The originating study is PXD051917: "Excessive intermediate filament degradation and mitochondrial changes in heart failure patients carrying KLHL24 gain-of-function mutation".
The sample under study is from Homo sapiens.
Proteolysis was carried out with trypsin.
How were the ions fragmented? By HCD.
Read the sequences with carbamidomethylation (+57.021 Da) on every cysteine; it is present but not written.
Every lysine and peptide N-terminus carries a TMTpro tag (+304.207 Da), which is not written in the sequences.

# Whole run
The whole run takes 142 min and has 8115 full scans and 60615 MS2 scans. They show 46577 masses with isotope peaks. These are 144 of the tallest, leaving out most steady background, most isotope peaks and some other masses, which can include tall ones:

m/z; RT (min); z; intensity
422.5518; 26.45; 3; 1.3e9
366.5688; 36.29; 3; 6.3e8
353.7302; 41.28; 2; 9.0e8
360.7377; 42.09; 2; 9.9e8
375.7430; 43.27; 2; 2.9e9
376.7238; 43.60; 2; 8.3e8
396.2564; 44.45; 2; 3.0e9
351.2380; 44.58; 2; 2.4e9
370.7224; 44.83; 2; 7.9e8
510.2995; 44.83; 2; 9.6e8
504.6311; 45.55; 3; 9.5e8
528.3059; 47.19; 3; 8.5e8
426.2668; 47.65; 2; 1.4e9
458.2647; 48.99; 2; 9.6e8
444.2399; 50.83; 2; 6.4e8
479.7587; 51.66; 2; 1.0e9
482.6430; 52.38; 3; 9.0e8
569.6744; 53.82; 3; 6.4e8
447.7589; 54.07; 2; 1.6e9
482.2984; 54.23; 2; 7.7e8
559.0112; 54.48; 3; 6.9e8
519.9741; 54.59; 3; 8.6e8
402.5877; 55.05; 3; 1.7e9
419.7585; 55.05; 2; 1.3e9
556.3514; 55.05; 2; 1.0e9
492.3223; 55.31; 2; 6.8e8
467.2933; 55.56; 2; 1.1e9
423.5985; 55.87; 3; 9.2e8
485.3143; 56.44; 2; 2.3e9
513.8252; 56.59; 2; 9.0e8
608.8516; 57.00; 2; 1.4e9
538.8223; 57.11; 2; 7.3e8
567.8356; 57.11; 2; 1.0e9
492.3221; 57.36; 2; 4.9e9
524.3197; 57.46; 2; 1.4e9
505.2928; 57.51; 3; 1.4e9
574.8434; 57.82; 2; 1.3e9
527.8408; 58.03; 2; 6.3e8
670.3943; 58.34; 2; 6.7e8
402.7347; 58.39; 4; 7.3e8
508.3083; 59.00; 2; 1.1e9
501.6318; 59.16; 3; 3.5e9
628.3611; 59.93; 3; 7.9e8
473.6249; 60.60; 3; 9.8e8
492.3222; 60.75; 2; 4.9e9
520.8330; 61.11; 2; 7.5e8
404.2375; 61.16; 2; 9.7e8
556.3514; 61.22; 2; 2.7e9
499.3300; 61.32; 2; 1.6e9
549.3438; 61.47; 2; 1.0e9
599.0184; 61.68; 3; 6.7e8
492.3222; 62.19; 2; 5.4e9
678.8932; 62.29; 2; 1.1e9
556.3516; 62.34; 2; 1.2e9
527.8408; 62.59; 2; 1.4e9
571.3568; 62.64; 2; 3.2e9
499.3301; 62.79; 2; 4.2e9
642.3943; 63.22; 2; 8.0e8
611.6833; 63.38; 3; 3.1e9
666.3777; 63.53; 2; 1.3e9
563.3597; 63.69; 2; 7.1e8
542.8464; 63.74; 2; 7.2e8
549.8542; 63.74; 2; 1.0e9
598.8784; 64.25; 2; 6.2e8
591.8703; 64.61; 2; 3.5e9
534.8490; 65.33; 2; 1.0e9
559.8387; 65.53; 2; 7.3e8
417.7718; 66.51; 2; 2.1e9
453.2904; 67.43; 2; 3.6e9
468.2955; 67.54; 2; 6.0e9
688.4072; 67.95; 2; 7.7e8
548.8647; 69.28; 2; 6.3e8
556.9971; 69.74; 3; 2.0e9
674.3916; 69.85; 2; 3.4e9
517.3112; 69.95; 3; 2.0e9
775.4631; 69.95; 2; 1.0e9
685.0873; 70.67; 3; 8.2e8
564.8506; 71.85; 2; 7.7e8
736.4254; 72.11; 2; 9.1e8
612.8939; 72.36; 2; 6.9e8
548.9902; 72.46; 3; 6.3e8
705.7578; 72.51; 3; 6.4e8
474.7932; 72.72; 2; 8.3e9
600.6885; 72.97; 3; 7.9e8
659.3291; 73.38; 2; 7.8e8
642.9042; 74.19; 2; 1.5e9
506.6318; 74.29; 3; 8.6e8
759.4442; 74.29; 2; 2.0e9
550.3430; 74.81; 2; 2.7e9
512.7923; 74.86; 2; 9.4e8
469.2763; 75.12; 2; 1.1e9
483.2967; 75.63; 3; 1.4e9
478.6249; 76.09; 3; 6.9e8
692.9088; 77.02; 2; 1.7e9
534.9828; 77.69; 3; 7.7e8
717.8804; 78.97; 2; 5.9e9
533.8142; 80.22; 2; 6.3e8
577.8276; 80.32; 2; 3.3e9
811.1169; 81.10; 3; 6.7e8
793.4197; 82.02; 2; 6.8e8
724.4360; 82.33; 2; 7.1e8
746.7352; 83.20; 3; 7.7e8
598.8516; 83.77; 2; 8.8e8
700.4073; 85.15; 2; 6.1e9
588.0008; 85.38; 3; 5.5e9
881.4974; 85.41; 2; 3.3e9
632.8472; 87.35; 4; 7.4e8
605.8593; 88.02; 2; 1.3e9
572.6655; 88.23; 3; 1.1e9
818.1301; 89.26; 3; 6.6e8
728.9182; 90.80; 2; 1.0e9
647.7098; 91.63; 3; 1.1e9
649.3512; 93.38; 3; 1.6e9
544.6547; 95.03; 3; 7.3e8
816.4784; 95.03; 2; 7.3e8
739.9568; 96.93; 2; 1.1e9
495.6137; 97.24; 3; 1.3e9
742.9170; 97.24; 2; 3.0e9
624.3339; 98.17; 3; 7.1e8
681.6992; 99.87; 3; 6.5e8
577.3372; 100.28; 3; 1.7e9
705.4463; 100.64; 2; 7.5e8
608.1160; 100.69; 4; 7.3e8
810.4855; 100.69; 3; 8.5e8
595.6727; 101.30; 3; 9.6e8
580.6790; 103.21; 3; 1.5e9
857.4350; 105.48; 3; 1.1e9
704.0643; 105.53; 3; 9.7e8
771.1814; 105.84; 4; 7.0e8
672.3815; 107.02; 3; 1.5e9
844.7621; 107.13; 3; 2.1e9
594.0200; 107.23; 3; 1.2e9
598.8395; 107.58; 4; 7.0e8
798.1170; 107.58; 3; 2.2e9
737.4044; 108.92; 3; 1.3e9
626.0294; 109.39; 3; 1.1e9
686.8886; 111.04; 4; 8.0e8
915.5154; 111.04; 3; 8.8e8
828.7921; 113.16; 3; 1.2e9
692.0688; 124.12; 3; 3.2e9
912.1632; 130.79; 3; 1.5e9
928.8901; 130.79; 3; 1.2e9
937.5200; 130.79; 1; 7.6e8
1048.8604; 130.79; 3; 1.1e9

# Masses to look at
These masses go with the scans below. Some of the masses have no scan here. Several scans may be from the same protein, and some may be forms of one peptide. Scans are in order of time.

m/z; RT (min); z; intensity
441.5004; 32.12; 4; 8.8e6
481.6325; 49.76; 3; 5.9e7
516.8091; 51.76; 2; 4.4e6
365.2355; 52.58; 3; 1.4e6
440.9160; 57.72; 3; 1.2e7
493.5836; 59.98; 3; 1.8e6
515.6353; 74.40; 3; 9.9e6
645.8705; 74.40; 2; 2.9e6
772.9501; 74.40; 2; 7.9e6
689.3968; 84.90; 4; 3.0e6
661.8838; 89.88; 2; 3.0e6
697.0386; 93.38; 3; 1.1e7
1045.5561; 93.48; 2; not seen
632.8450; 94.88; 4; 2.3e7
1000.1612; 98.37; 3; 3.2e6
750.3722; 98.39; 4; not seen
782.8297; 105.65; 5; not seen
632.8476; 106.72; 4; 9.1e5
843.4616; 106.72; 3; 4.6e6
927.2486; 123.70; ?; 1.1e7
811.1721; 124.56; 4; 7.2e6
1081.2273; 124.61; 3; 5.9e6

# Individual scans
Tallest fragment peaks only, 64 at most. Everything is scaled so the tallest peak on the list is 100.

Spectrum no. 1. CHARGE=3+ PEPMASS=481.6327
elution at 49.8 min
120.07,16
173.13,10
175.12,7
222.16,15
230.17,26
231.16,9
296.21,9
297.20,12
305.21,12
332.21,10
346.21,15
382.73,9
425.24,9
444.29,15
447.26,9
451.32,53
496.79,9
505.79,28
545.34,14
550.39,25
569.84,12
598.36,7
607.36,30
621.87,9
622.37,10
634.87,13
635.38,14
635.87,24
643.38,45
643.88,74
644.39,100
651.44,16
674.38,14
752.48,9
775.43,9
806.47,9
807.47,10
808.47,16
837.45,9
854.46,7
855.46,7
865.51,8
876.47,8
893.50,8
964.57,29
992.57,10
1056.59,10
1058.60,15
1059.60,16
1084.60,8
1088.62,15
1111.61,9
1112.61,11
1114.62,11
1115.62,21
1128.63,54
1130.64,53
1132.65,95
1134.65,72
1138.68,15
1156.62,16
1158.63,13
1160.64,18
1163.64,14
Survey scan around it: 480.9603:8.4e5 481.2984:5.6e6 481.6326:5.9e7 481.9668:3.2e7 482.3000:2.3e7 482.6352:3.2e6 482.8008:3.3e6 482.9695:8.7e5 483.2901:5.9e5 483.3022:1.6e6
Annotation: 451.32 (y1); 550.39 (y2); 651.44 (y3); 752.48 (y4); 231.16 (b1 2+); 346.21 (b3 2+); 893.50 (b5); 447.26 (b5 2+); 992.57 (b6); 496.79 (b6 2+); 545.34 (b2-NH3); 674.38 (b3-NH3); 775.43 (b4-NH3); 876.47 (b5-NH3); 865.51 (a5); 964.57 (a6); 305.21 (tag ion)
Candidates, best first:
1. RTETTVK, probability 0.99
Source protein: Catenin delta-1 (CTNND1, O60716)

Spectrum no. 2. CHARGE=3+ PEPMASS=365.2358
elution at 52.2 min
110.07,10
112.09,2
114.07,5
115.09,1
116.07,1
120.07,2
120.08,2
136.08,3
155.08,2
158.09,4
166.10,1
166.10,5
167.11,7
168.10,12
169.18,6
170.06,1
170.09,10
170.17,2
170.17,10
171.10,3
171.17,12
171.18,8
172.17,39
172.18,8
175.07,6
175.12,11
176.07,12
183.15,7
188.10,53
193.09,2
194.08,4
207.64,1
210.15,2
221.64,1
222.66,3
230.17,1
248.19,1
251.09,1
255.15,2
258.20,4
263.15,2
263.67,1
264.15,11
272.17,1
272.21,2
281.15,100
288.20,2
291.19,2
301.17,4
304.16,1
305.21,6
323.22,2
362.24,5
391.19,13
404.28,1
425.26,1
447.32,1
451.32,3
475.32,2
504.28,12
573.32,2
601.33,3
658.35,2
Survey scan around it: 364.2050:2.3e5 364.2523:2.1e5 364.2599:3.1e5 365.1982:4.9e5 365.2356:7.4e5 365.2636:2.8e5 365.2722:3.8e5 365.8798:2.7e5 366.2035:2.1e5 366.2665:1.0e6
Annotation: no ion series assigned
Candidates, best first: unknown

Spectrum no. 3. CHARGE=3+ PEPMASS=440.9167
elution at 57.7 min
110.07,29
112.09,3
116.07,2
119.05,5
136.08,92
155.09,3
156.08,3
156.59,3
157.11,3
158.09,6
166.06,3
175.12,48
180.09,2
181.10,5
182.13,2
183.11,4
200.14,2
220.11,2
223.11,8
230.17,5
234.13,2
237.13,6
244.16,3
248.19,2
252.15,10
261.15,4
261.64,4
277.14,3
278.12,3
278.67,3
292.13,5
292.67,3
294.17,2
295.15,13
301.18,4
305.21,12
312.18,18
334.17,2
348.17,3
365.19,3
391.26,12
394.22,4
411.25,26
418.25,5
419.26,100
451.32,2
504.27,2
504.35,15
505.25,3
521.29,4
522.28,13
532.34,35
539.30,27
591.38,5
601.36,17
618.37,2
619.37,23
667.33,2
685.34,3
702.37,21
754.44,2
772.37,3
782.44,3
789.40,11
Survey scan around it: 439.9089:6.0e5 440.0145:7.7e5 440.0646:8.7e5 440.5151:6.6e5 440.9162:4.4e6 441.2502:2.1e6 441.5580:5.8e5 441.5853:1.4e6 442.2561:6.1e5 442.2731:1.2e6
Annotation: 175.12 (y1); 312.18 (y2); 156.59 (y2 2+); 411.25 (y3); 539.30 (y4); 702.37 (y5); 789.40 (y6); 419.26 (b1); 532.34 (b2); 619.37 (b3); 782.44 (b4); 157.11 (y1-H2O); 158.09 (y1-NH3); 294.17 (y2-H2O); 295.15 (y2-NH3); 394.22 (y3-NH3); 521.29 (y4-H2O); 522.28 (y4-NH3); 261.64 (y4-NH3 2+); 685.34 (y5-NH3); 772.37 (y6-NH3); 601.36 (b3-H2O); 391.26 (a1); 504.35 (a2); 591.38 (a3); 754.44 (a4); 237.13 (internal VH); 292.13 (internal YQ); 365.19 (internal QVH); 110.07 (imm(H)); 112.09 (imm(R-NH3)); 136.08 (imm(Y)); 305.21 (tag ion)
Candidates, best first:
1. NLSYQVHR, probability 0.99
Source protein: Catenin delta-1 (CTNND1, O60716)

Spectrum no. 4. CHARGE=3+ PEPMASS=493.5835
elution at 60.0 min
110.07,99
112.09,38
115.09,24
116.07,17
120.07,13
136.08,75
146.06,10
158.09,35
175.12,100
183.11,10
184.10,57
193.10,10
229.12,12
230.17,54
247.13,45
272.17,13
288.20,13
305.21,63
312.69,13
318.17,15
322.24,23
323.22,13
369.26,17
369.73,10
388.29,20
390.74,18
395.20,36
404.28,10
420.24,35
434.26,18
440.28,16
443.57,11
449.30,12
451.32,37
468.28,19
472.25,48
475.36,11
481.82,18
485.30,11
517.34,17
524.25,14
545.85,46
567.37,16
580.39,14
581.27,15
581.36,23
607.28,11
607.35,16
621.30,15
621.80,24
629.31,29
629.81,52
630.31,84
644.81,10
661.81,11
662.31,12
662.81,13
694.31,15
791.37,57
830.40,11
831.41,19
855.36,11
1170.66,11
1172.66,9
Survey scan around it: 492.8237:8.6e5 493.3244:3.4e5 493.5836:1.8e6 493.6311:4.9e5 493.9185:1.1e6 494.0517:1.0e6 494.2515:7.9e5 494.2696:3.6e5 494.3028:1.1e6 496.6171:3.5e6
Annotation: 175.12 (y1); 395.20 (y3); 524.25 (y4); 855.36 (y7); 468.28 (b1); 312.69 (b2 2+); 158.09 (y1-NH3); 607.28 (y5-CH4SO); 694.31 (y6-CH4SO); 791.37 (y7-CH4SO); 607.35 (b2-NH3); 440.28 (a1); 472.25 (precursor-CH4SO 3+); 112.09 (imm(R-NH3)); 136.08 (imm(Y)); 305.21 (tag ion)
Candidates, best first:
1. YRPSM(ox)EGYR, probability 0.99
Source protein: Catenin delta-1 (CTNND1, O60716)

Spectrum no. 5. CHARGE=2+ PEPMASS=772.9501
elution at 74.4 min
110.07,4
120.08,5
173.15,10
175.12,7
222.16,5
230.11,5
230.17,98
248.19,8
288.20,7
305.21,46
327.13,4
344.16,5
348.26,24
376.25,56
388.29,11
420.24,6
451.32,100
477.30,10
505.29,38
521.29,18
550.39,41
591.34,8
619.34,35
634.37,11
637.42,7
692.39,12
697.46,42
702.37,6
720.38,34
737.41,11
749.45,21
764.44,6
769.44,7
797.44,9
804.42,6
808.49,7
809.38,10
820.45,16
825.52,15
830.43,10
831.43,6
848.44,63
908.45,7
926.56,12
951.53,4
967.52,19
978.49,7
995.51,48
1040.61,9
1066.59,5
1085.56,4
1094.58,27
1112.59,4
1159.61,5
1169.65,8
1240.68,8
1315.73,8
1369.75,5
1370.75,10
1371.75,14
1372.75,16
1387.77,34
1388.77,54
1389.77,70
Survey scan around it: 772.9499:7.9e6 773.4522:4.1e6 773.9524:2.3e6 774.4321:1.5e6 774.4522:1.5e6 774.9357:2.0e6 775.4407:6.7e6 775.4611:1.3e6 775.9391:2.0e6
Annotation: 451.32 (y1); 550.39 (y2); 697.46 (y3); 825.52 (y4); 926.56 (y5); 1040.61 (y6); 1169.65 (y7); 376.25 (b1); 505.29 (b2); 619.34 (b3); 720.38 (b4); 848.44 (b5); 995.51 (b6); 1094.58 (b7); 808.49 (y4-NH3); 702.37 (b4-H2O); 830.43 (b5-H2O); 978.49 (b6-NH3); 348.26 (a1); 477.30 (a2); 591.34 (a3); 692.39 (a4); 820.45 (a5); 967.52 (a6); 1066.59 (a7); 764.44 (precursor-NH3 2+); 230.11 (internal TQ); 344.16 (internal NTQ); 120.08 (imm(F)); 305.21 (tag ion)
Candidates, best first:
1. AENTQFVK, probability 0.99
Source protein: Heme oxygenase 2 (HMOX2, P30519)

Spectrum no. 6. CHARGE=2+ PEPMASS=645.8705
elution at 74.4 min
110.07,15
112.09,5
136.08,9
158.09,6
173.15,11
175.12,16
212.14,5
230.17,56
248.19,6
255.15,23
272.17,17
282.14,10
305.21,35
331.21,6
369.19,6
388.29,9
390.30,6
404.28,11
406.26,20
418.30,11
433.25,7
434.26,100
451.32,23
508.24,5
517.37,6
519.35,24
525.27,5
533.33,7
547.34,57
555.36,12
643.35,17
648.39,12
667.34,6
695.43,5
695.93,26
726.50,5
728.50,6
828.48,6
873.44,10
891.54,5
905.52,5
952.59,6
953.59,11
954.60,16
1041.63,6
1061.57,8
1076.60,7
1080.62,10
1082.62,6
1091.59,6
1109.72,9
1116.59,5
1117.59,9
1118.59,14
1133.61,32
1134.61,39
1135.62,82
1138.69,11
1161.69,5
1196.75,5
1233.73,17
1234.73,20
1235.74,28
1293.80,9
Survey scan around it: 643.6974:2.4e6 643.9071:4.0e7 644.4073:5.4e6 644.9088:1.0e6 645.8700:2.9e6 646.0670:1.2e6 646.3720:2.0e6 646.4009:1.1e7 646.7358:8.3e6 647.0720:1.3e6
Annotation: 175.12 (y1); 272.17 (y2); 643.35 (y6); 873.44 (y8); 418.30 (b1); 519.35 (b2); 648.39 (b3); 905.52 (b6); 158.09 (y1-NH3); 255.15 (y2-NH3); 369.19 (y3-NH3); 390.30 (a1); 112.09 (imm(R-NH3)); 305.21 (tag ion)
Candidates, best first:
1. LTELSGNPR, probability 0.99
Source protein: General transcription factor IIH subunit 2-like protein (GTF2H2C, Q6P1K8) (or a close relative)
Likely also present: ELPPSPEKK (3+), giving 451.32 (y1); 547.34 (b2); 828.48 (b5); 1109.72 (y4); 1196.75 (y5); 1293.80 (y6)

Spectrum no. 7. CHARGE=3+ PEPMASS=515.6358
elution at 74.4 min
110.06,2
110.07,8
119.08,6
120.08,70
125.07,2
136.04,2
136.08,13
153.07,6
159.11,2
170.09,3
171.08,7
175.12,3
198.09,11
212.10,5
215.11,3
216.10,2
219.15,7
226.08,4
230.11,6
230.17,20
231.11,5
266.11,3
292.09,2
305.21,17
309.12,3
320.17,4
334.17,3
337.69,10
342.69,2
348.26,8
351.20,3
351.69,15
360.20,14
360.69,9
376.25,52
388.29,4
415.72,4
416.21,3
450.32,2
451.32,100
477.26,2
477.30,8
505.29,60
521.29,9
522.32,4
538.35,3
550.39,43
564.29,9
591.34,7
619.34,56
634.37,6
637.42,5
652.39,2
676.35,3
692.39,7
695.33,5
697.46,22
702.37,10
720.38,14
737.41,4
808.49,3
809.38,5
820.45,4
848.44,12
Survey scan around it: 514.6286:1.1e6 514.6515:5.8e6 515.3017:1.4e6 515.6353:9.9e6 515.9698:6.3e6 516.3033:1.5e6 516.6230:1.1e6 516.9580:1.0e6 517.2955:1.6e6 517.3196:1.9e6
The same neutral mass as scan 5, at another charge and at about the same time. The peaks in common include scan 5's b1, b2, b3, b4, b5, y1, y2 and y3.
Annotation: 451.32 (y1); 550.39 (y2); 697.46 (y3); 376.25 (b1); 505.29 (b2); 619.34 (b3); 720.38 (b4); 848.44 (b5); 808.49 (y4-NH3); 702.37 (b4-H2O); 348.26 (a1); 477.30 (a2); 591.34 (a3); 692.39 (a4); 820.45 (a5); 198.09 (internal NT-H2O); 212.10 (internal TQ-H2O); 216.10 (internal NT); 230.11 (internal TQ); 120.08 (imm(F)); 305.21 (tag ion)
Candidates, best first:
1. AENTQFVK, probability 0.99
Source protein: Heme oxygenase 2 (HMOX2, P30519)

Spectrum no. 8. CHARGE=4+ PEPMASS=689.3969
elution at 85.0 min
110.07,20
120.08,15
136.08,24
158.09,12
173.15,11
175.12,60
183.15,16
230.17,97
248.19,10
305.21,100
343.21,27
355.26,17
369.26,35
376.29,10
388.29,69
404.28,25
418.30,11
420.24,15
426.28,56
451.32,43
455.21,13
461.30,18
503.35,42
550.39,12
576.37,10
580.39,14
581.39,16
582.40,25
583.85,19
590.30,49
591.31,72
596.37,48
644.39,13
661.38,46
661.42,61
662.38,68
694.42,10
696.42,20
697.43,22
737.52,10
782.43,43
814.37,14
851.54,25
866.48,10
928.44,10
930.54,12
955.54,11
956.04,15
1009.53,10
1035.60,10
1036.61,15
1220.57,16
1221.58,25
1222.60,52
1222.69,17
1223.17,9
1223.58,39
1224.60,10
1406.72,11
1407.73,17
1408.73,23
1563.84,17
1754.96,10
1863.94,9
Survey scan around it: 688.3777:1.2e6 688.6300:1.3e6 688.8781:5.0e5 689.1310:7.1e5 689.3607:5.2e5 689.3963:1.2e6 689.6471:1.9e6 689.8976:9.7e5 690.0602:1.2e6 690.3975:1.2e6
Annotation: 175.12 (y1); 851.54 (y4); 426.28 (y4 2+); 583.85 (y7 2+); 1563.84 (y11); 782.43 (y11 2+); 1009.53 (y15 2+); 737.52 (b1); 369.26 (b1 2+); 596.37 (b5 2+); 158.09 (y1-NH3); 455.21 (internal PIED); 120.08 (imm(F)); 305.21 (tag ion)
Candidates, best first:
1. KPIEDPANDTVDFPKR, probability 0.90
Source protein: Catenin delta-1 (CTNND1, O60716)

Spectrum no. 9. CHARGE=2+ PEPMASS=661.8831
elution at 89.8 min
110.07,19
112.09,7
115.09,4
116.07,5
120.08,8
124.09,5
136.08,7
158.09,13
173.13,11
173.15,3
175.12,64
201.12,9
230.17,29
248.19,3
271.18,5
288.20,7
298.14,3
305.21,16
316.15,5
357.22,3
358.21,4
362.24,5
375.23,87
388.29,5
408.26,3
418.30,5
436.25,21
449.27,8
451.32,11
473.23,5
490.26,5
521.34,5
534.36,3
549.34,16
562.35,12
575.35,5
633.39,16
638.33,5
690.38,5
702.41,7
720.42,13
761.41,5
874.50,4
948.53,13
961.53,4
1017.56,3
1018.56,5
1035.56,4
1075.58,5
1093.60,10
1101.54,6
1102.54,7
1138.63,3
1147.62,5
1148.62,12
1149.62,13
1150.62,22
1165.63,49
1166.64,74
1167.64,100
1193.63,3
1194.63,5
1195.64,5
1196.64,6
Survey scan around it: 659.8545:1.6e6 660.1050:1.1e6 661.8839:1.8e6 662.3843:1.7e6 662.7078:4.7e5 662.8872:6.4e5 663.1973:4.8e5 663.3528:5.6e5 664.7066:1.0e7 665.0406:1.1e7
Annotation: 175.12 (y1); 288.20 (y2); 375.23 (y3); 490.26 (y4); 690.38 (y6); 761.41 (y7); 874.50 (y8); 961.53 (y9); 362.24 (b1); 449.27 (b2); 562.35 (b3); 633.39 (b4); 720.42 (b5); 948.53 (b7); 1035.56 (b8); 158.09 (y1-NH3); 271.18 (y2-NH3); 357.22 (y3-H2O); 358.21 (y3-NH3); 473.23 (y4-NH3); 702.41 (b5-H2O); 1017.56 (b8-H2O); 534.36 (a3); 298.14 (internal SLD-H2O); 316.15 (internal SLD); 112.09 (imm(R-NH3)); 305.21 (tag ion)
Candidates, best first:
1. GSLASLDSLR, probability 0.99
Source protein: Catenin delta-1 (CTNND1, O60716)

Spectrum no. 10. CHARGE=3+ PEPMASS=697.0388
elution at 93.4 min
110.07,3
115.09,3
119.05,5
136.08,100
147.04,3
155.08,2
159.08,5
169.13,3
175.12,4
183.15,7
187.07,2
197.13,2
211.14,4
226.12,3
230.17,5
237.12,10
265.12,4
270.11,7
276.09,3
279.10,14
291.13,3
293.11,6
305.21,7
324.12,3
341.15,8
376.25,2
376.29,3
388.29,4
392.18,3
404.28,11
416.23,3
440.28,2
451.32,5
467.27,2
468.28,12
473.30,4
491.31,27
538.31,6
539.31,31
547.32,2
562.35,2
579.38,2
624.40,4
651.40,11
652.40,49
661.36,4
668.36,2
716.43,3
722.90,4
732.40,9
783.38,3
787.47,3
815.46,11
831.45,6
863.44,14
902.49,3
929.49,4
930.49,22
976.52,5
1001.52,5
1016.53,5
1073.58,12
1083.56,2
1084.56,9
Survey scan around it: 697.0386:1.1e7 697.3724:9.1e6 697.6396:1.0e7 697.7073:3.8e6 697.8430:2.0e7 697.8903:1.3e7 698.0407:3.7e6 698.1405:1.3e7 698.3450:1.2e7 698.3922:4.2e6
Annotation: 175.12 (y1); 547.32 (y5); 661.36 (y6); 732.40 (y7); 863.44 (y8); 976.52 (y9); 1073.58 (y10); 404.28 (b1); 491.31 (b2); 716.43 (b4); 831.45 (b5); 902.49 (b6); 1016.53 (b7); 473.30 (b2-H2O); 376.29 (a1); 341.15 (internal PQD); 305.21 (tag ion)
Candidates, best first:
1. VSPQDANPLMANGTLTR, probability 0.99
Source protein: Catenin delta-1 (CTNND1, O60716)

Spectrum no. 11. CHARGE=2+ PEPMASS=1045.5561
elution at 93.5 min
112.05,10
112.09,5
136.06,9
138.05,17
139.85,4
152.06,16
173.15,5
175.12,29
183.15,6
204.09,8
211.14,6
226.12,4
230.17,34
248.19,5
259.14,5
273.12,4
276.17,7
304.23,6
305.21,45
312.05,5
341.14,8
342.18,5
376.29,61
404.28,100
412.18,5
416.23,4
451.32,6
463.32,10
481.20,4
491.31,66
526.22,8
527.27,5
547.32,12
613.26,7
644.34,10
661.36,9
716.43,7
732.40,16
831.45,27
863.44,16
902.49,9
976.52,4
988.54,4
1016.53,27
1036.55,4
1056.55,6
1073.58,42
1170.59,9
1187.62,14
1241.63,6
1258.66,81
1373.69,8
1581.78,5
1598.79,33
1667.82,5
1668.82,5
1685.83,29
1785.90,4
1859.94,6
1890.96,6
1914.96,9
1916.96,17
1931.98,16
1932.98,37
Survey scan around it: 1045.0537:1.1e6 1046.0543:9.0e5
Annotation: 175.12 (y1); 276.17 (y2); 547.32 (y5); 661.36 (y6); 732.40 (y7); 863.44 (y8); 976.52 (y9); 1073.58 (y10); 1187.62 (y11); 1258.66 (y12); 1373.69 (y13); 1598.79 (y15); 1685.83 (y16); 404.28 (b1); 491.31 (b2); 716.43 (b4); 831.45 (b5); 902.49 (b6); 1016.53 (b7); 259.14 (y2-NH3); 644.34 (y6-NH3); 1056.55 (y10-NH3); 1170.59 (y11-NH3); 1241.63 (y12-NH3); 1667.82 (y16-H2O); 376.29 (a1); 463.32 (a2); 988.54 (a7); 1036.55 (precursor-NH3 2+); 183.15 (internal PL-CO); 211.14 (internal PL); 226.12 (internal PQ); 273.12 (internal NGT); 341.14 (internal PQD); 342.18 (internal PLM); 412.18 (internal PQDA); 526.22 (internal PQDAN); 527.27 (internal PLMAN); 112.09 (imm(R-NH3)); 305.21 (tag ion); 1668.82 (y16-H2O iso1)
Candidates, best first:
1. VSPQDANPLMANGTLTR isolated at M+1, probability 0.99
Source protein: Catenin delta-1 (CTNND1, O60716)

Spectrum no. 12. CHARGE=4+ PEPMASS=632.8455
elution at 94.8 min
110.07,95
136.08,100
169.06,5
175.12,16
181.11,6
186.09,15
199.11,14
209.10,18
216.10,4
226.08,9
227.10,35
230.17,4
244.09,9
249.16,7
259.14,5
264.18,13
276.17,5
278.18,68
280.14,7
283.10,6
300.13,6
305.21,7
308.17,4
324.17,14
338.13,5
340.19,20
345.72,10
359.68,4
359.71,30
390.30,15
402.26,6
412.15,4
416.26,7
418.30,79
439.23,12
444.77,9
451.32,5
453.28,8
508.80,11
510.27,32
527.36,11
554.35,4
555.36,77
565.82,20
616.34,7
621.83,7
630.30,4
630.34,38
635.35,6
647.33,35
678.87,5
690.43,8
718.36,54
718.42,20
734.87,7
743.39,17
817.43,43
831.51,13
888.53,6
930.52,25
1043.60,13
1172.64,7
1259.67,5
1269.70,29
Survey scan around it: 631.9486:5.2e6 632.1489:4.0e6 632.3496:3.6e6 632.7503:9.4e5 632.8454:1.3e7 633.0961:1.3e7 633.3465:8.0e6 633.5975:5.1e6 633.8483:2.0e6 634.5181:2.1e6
Annotation: 175.12 (y1); 276.17 (y2); 439.23 (y3); 510.27 (y4); 647.33 (y5); 324.17 (y5 2+); 718.36 (y6); 359.68 (y6 2+); 817.43 (y7); 930.52 (y8); 1043.60 (y9); 1172.64 (y10); 1269.70 (y11); 635.35 (y11 2+); 418.30 (b1); 555.36 (b2); 278.18 (b2 2+); 718.42 (b3); 359.71 (b3 2+); 831.51 (b4); 416.26 (b4 2+); 888.53 (b5); 444.77 (b5 2+); 508.80 (b6 2+); 565.82 (b7 2+); 1259.67 (b8); 630.34 (b8 2+); 678.87 (b9 2+); 743.39 (b10 2+); 259.14 (y2-NH3); 630.30 (y5-NH3); 621.83 (b8-NH3 2+); 734.87 (b10-NH3 2+); 390.30 (a1); 527.36 (a2); 690.43 (a3); 181.11 (internal AH-CO); 186.09 (internal GQ); 199.11 (internal EP-CO); 209.10 (internal AH); 216.10 (internal NE-CO); 226.08 (internal NE-H2O); 227.10 (internal EP); 244.09 (internal NE); 280.14 (internal AHA); 300.13 (internal GQN); 308.17 (internal VAH); 340.19 (internal PEL); 110.07 (imm(H)); 136.08 (imm(Y)); 305.21 (tag ion)
Candidates, best first:
1. IHYIGQNEPELLVAHAYTR, probability 0.99
Source protein: Heme oxygenase 2 (HMOX2, P30519)

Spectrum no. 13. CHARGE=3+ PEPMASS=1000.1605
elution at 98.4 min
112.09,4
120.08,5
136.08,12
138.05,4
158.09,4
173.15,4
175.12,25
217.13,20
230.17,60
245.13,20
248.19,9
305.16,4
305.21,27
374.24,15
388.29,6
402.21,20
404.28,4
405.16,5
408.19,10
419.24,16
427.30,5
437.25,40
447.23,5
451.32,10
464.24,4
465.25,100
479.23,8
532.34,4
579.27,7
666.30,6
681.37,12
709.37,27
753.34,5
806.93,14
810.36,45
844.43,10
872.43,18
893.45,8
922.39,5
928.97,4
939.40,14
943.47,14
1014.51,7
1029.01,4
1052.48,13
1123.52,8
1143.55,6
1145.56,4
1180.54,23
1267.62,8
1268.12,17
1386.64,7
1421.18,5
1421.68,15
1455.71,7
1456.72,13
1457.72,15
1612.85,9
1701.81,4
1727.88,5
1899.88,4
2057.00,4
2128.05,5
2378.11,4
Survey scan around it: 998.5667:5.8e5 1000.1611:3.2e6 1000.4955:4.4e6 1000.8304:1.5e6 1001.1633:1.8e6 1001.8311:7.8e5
Annotation: 175.12 (y1); 419.24 (y3); 579.27 (y4); 666.30 (y5); 753.34 (y6); 810.36 (y7); 939.40 (y8); 1052.48 (y9); 1123.52 (y10); 1180.54 (y11); 1612.85 (y12); 806.93 (y12 2+); 1727.88 (y13); 1145.56 (y18 2+); 1267.62 (y20 2+); 465.25 (b1); 709.37 (b3); 872.43 (b4); 943.47 (b5); 1014.51 (b6); 1143.55 (b7); 1386.64 (b9); 158.09 (y1-NH3); 305.16 (y2-NH3); 402.21 (y3-NH3); 437.25 (a1); 681.37 (a3); 844.43 (a4); 217.13 (internal PF-CO); 245.13 (internal PF); 405.16 (internal CPF); 408.19 (internal PFY); 479.23 (internal PFYA); 112.09 (imm(R-NH3)); 120.08 (imm(F)); 136.08 (imm(Y)); 305.21 (tag ion); 1268.12 (y20 2+ iso1)
Candidates, best first:
1. CPFYAAEQDKGALEGSSCPFR, probability 0.99
Source protein: Heme oxygenase 2 (HMOX2, P30519)

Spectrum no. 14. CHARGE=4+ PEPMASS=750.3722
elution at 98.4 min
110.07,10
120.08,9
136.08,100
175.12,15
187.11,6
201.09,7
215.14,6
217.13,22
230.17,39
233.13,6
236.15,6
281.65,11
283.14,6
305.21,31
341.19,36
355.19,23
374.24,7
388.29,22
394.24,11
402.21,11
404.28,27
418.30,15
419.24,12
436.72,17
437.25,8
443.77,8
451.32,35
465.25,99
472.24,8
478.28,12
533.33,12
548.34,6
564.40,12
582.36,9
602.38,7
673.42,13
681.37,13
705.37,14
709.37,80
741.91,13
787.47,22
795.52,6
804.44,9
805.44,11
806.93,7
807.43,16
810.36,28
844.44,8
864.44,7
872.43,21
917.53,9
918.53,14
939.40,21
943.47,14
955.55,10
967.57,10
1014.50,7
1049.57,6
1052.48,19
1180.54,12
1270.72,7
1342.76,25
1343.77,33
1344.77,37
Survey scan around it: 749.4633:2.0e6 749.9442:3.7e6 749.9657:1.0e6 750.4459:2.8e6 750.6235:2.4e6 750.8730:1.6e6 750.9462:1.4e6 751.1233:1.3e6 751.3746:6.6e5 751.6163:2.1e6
Same neutral mass as scan 13, at another charge and at about the same time. Shared peaks include scan 13's b6, y1, y3, y7, y8, y9, y11 and y12 2+.
Annotation: 175.12 (y1); 419.24 (y3); 810.36 (y7); 939.40 (y8); 1052.48 (y9); 1180.54 (y11); 806.93 (y12 2+); 864.44 (y13 2+); 465.25 (b1); 709.37 (b3); 872.43 (b4); 943.47 (b5); 1014.50 (b6); 402.21 (y3-NH3); 437.25 (a1); 681.37 (a3); 844.44 (a4); 201.09 (internal AE); 548.34 (internal DK); 120.08 (imm(F)); 136.08 (imm(Y)); 305.21 (tag ion)
Candidates, best first:
1. CPFYAAEQDKGALEGSSCPFR, probability 0.99
Source protein: Heme oxygenase 2 (HMOX2, P30519)

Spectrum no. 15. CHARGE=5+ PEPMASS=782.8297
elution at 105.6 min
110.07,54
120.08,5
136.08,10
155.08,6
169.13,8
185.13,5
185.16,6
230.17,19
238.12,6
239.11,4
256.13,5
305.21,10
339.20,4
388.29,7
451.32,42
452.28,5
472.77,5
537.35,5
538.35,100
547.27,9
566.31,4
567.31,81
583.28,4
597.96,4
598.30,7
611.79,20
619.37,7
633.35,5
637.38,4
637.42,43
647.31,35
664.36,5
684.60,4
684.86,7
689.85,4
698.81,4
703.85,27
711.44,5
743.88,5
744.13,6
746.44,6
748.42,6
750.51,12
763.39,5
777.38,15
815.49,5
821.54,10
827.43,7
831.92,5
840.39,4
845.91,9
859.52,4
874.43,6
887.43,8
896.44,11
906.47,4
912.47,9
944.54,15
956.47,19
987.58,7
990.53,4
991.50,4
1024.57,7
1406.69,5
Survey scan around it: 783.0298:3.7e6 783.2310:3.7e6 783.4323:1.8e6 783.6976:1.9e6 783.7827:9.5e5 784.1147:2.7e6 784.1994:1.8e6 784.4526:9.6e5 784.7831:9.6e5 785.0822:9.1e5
Annotation: 451.32 (y1); 538.35 (y2); 637.42 (y3); 750.51 (y4); 821.54 (y5); 452.28 (b1); 567.31 (b2); 664.36 (b3); 827.43 (b4); 956.47 (b5); 547.27 (b6 2+); 611.79 (b7 2+); 647.31 (b8 2+); 1406.69 (b9); 703.85 (b9 2+); 777.38 (b10 2+); 845.91 (b11 2+); 896.44 (b12 2+); 597.96 (b12 3+); 912.47 (b18 3+); 887.43 (b12-H2O 2+); 155.08 (internal PG); 185.13 (internal AL); 238.12 (internal PGT-H2O); 239.11 (internal HT); 256.13 (internal PGT); 619.37 (internal EGK); 748.42 (internal EGKE); 815.49 (internal PVEGK); 944.54 (internal PVEGKE); 110.07 (imm(H)); 120.08 (imm(F)); 136.08 (imm(Y)); 305.21 (tag ion); 598.30 (b12 3+ iso1)
Candidates, best first:
1. FDPYEHEALFHTPVEGKEPGTVALVSK, probability 0.99
Source protein: GrpE protein homolog 1, mitochondrial (GRPEL1, Q9HAV7)

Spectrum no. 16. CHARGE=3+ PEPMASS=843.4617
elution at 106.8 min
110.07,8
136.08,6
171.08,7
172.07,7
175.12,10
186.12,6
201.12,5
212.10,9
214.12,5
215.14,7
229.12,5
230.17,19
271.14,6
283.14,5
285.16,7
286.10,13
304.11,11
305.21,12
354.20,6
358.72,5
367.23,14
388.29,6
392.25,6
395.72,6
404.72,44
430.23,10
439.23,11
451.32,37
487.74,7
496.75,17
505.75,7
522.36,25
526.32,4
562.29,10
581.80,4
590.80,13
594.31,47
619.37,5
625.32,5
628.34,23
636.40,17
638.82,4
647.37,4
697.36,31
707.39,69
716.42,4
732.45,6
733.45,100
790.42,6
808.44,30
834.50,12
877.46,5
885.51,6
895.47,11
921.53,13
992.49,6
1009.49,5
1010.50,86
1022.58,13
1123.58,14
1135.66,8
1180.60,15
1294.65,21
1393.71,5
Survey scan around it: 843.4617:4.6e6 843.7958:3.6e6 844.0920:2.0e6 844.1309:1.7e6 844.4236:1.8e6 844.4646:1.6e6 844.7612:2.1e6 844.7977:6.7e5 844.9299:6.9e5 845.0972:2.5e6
Annotation: 451.32 (y1); 522.36 (y2); 636.40 (y3); 733.45 (y4); 367.23 (y4 2+); 834.50 (y5); 921.53 (y6); 1022.58 (y7); 1135.66 (y8); 392.25 (b1); 594.31 (b3); 707.39 (b4); 808.44 (b5); 895.47 (b6); 1010.50 (b7); 1123.58 (b8); 1180.60 (b9); 1294.65 (b10); 1393.71 (b11); 619.37 (y3-NH3); 716.42 (y4-NH3); 358.72 (y4-NH3 2+); 790.42 (b5-H2O); 877.46 (b6-H2O); 992.49 (b7-H2O); 172.07 (internal GN); 186.12 (internal NV-CO); 201.12 (internal DI-CO); 212.10 (internal PN); 214.12 (internal NV); 215.14 (internal IT); 229.12 (internal DI); 271.14 (internal GNV); 283.14 (internal PNA); 285.16 (internal LGN); 286.10 (internal TSD-H2O); 304.11 (internal TSD); 305.21 (tag ion)
Candidates, best first:
1. SSDITSDLGNVLTSTPNAK, probability 0.99
Source protein: Isoform 2 of Acyl-CoA-binding domain-containing protein 5 (ACBD5, Q5T8D3-2) (or a close relative)

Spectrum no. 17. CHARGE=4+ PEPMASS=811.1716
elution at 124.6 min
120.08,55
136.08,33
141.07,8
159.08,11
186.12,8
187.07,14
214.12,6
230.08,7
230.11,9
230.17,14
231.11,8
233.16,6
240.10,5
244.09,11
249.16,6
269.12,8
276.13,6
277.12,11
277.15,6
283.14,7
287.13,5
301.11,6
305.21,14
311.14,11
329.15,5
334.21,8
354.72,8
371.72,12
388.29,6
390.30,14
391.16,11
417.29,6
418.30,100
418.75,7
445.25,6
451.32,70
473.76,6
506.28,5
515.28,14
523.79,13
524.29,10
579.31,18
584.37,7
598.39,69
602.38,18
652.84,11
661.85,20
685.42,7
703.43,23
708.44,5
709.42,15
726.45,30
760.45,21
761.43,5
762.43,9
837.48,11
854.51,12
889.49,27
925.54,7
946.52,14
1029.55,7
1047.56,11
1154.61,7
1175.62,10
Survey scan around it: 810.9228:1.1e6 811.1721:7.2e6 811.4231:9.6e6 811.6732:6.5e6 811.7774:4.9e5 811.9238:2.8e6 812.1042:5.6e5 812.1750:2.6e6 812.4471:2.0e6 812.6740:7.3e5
Annotation: 451.32 (y1); 598.39 (y2); 726.45 (y3); 854.51 (y4); 925.54 (y5); 1154.61 (y7); 418.30 (b1); 602.38 (b3); 703.43 (b4); 760.45 (b5); 889.49 (b6); 946.52 (b7); 1047.56 (b8); 1175.62 (b9); 708.44 (y3-H2O); 709.42 (y3-NH3); 837.48 (y4-NH3); 584.37 (b3-H2O); 685.42 (b4-H2O); 1029.55 (b8-H2O); 390.30 (a1); 141.07 (internal TG-H2O); 159.08 (internal TG); 186.12 (internal NV-CO); 187.07 (internal GE); 214.12 (internal NV); 230.08 (internal DN); 230.11 (internal TQ); 244.09 (internal EN); 249.16 (internal YL-CO); 269.12 (internal GTQ-H2O); 276.13 (internal QF); 277.12 (internal FE); 277.15 (internal YL); 283.14 (internal FY-CO); 287.13 (internal GTQ); 301.11 (internal DNA); 311.14 (internal FY); 329.15 (internal NVD); 391.16 (internal FEN); 120.08 (imm(F)); 136.08 (imm(Y)); 305.21 (tag ion)
Candidates, best first:
1. LPSTGEGTQFYLFENVDNAQQFK, probability 0.99
Source protein: Heme oxygenase 2 (HMOX2, P30519)

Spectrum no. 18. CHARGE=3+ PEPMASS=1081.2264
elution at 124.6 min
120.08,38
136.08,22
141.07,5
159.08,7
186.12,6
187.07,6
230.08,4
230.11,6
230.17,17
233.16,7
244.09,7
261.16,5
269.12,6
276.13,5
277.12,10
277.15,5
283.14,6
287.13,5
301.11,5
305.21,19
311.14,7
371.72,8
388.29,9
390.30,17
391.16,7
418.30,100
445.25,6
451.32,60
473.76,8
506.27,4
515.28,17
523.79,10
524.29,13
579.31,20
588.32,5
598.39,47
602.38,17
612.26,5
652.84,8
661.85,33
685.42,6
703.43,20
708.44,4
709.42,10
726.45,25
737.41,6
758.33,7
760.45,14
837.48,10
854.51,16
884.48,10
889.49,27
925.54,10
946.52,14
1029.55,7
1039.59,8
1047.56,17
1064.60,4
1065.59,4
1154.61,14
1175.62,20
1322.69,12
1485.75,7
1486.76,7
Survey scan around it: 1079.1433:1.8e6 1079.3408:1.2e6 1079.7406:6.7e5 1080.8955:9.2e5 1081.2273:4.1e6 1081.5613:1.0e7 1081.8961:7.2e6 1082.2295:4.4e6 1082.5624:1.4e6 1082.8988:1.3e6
Same neutral mass as scan 17, in a different charge state and at about the same time. The peaks in common include that scan's b8, b9, y1, y2, y3, y4, y5 and y7.
Annotation: 451.32 (y1); 598.39 (y2); 726.45 (y3); 854.51 (y4); 925.54 (y5); 1039.59 (y6); 1154.61 (y7); 418.30 (b1); 602.38 (b3); 703.43 (b4); 760.45 (b5); 889.49 (b6); 946.52 (b7); 1047.56 (b8); 1175.62 (b9); 1322.69 (b10); 1485.75 (b11); 708.44 (y3-H2O); 709.42 (y3-NH3); 837.48 (y4-NH3); 685.42 (b4-H2O); 1029.55 (b8-H2O); 390.30 (a1); 141.07 (internal TG-H2O); 159.08 (internal TG); 187.07 (internal GE); 230.08 (internal DN); 230.11 (internal TQ); 233.16 (internal LF-CO); 244.09 (internal EN); 261.16 (internal LF); 269.12 (internal GTQ-H2O); 276.13 (internal QF); 277.12 (internal FE); 277.15 (internal YL); 283.14 (internal FY-CO); 287.13 (internal GTQ); 301.11 (internal DNA); 311.14 (internal FY); 391.16 (internal FEN); 120.08 (imm(F)); 136.08 (imm(Y)); 305.21 (tag ion); 1486.76 (b11 iso1)
Candidates, best first:
1. LPSTGEGTQFYLFENVDNAQQFK, probability 0.99
Source protein: Heme oxygenase 2 (HMOX2, P30519)

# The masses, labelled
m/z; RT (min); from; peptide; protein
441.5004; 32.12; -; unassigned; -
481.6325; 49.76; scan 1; RTETTVK; CTNND1
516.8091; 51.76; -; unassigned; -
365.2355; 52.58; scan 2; unassigned; -
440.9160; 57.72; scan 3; NLSYQVHR; CTNND1
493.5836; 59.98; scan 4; YRPSM(ox)EGYR; CTNND1
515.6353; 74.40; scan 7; AENTQFVK; HMOX2
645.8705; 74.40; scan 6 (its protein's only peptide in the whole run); LTELSGNPR; GTF2H2C (or a close relative) (rests on one peptide)
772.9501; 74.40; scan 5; AENTQFVK; HMOX2
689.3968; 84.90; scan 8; KPIEDPANDTVDFPKR; CTNND1
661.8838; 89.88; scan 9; GSLASLDSLR; CTNND1
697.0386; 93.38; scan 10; VSPQDANPLMANGTLTR; CTNND1
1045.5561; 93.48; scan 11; VSPQDANPLMANGTLTR isolated at M+1; CTNND1
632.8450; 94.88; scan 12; IHYIGQNEPELLVAHAYTR; HMOX2
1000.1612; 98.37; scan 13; CPFYAAEQDKGALEGSSCPFR; HMOX2
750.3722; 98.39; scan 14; CPFYAAEQDKGALEGSSCPFR; HMOX2
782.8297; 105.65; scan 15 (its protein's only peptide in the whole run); FDPYEHEALFHTPVEGKEPGTVALVSK; GRPEL1 (rests on one peptide)
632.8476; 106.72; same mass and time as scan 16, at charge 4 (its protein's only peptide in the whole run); SSDITSDLGNVLTSTPNAK; ACBD5 (or a close relative) (rests on one peptide)
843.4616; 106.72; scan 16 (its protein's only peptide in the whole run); SSDITSDLGNVLTSTPNAK; ACBD5 (or a close relative) (rests on one peptide)
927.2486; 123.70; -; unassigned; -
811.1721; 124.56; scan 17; LPSTGEGTQFYLFENVDNAQQFK; HMOX2
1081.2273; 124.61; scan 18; LPSTGEGTQFYLFENVDNAQQFK; HMOX2

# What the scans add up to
- Scans 1, 3, 4, 8, 9, 10 and 11: 6 peptides of Catenin delta-1 (CTNND1, O60716). These scans cover residues 46-62, 136-142, 241-249, 345-354, 585-592 and 634-649 of its 968 residues.
- Scans 5, 7, 12, 13, 14, 17 and 18: 4 peptides of Heme oxygenase 2 (HMOX2, P30519). These scans cover residues 48-55, 138-156, 177-199 and 265-285 of its 316 residues.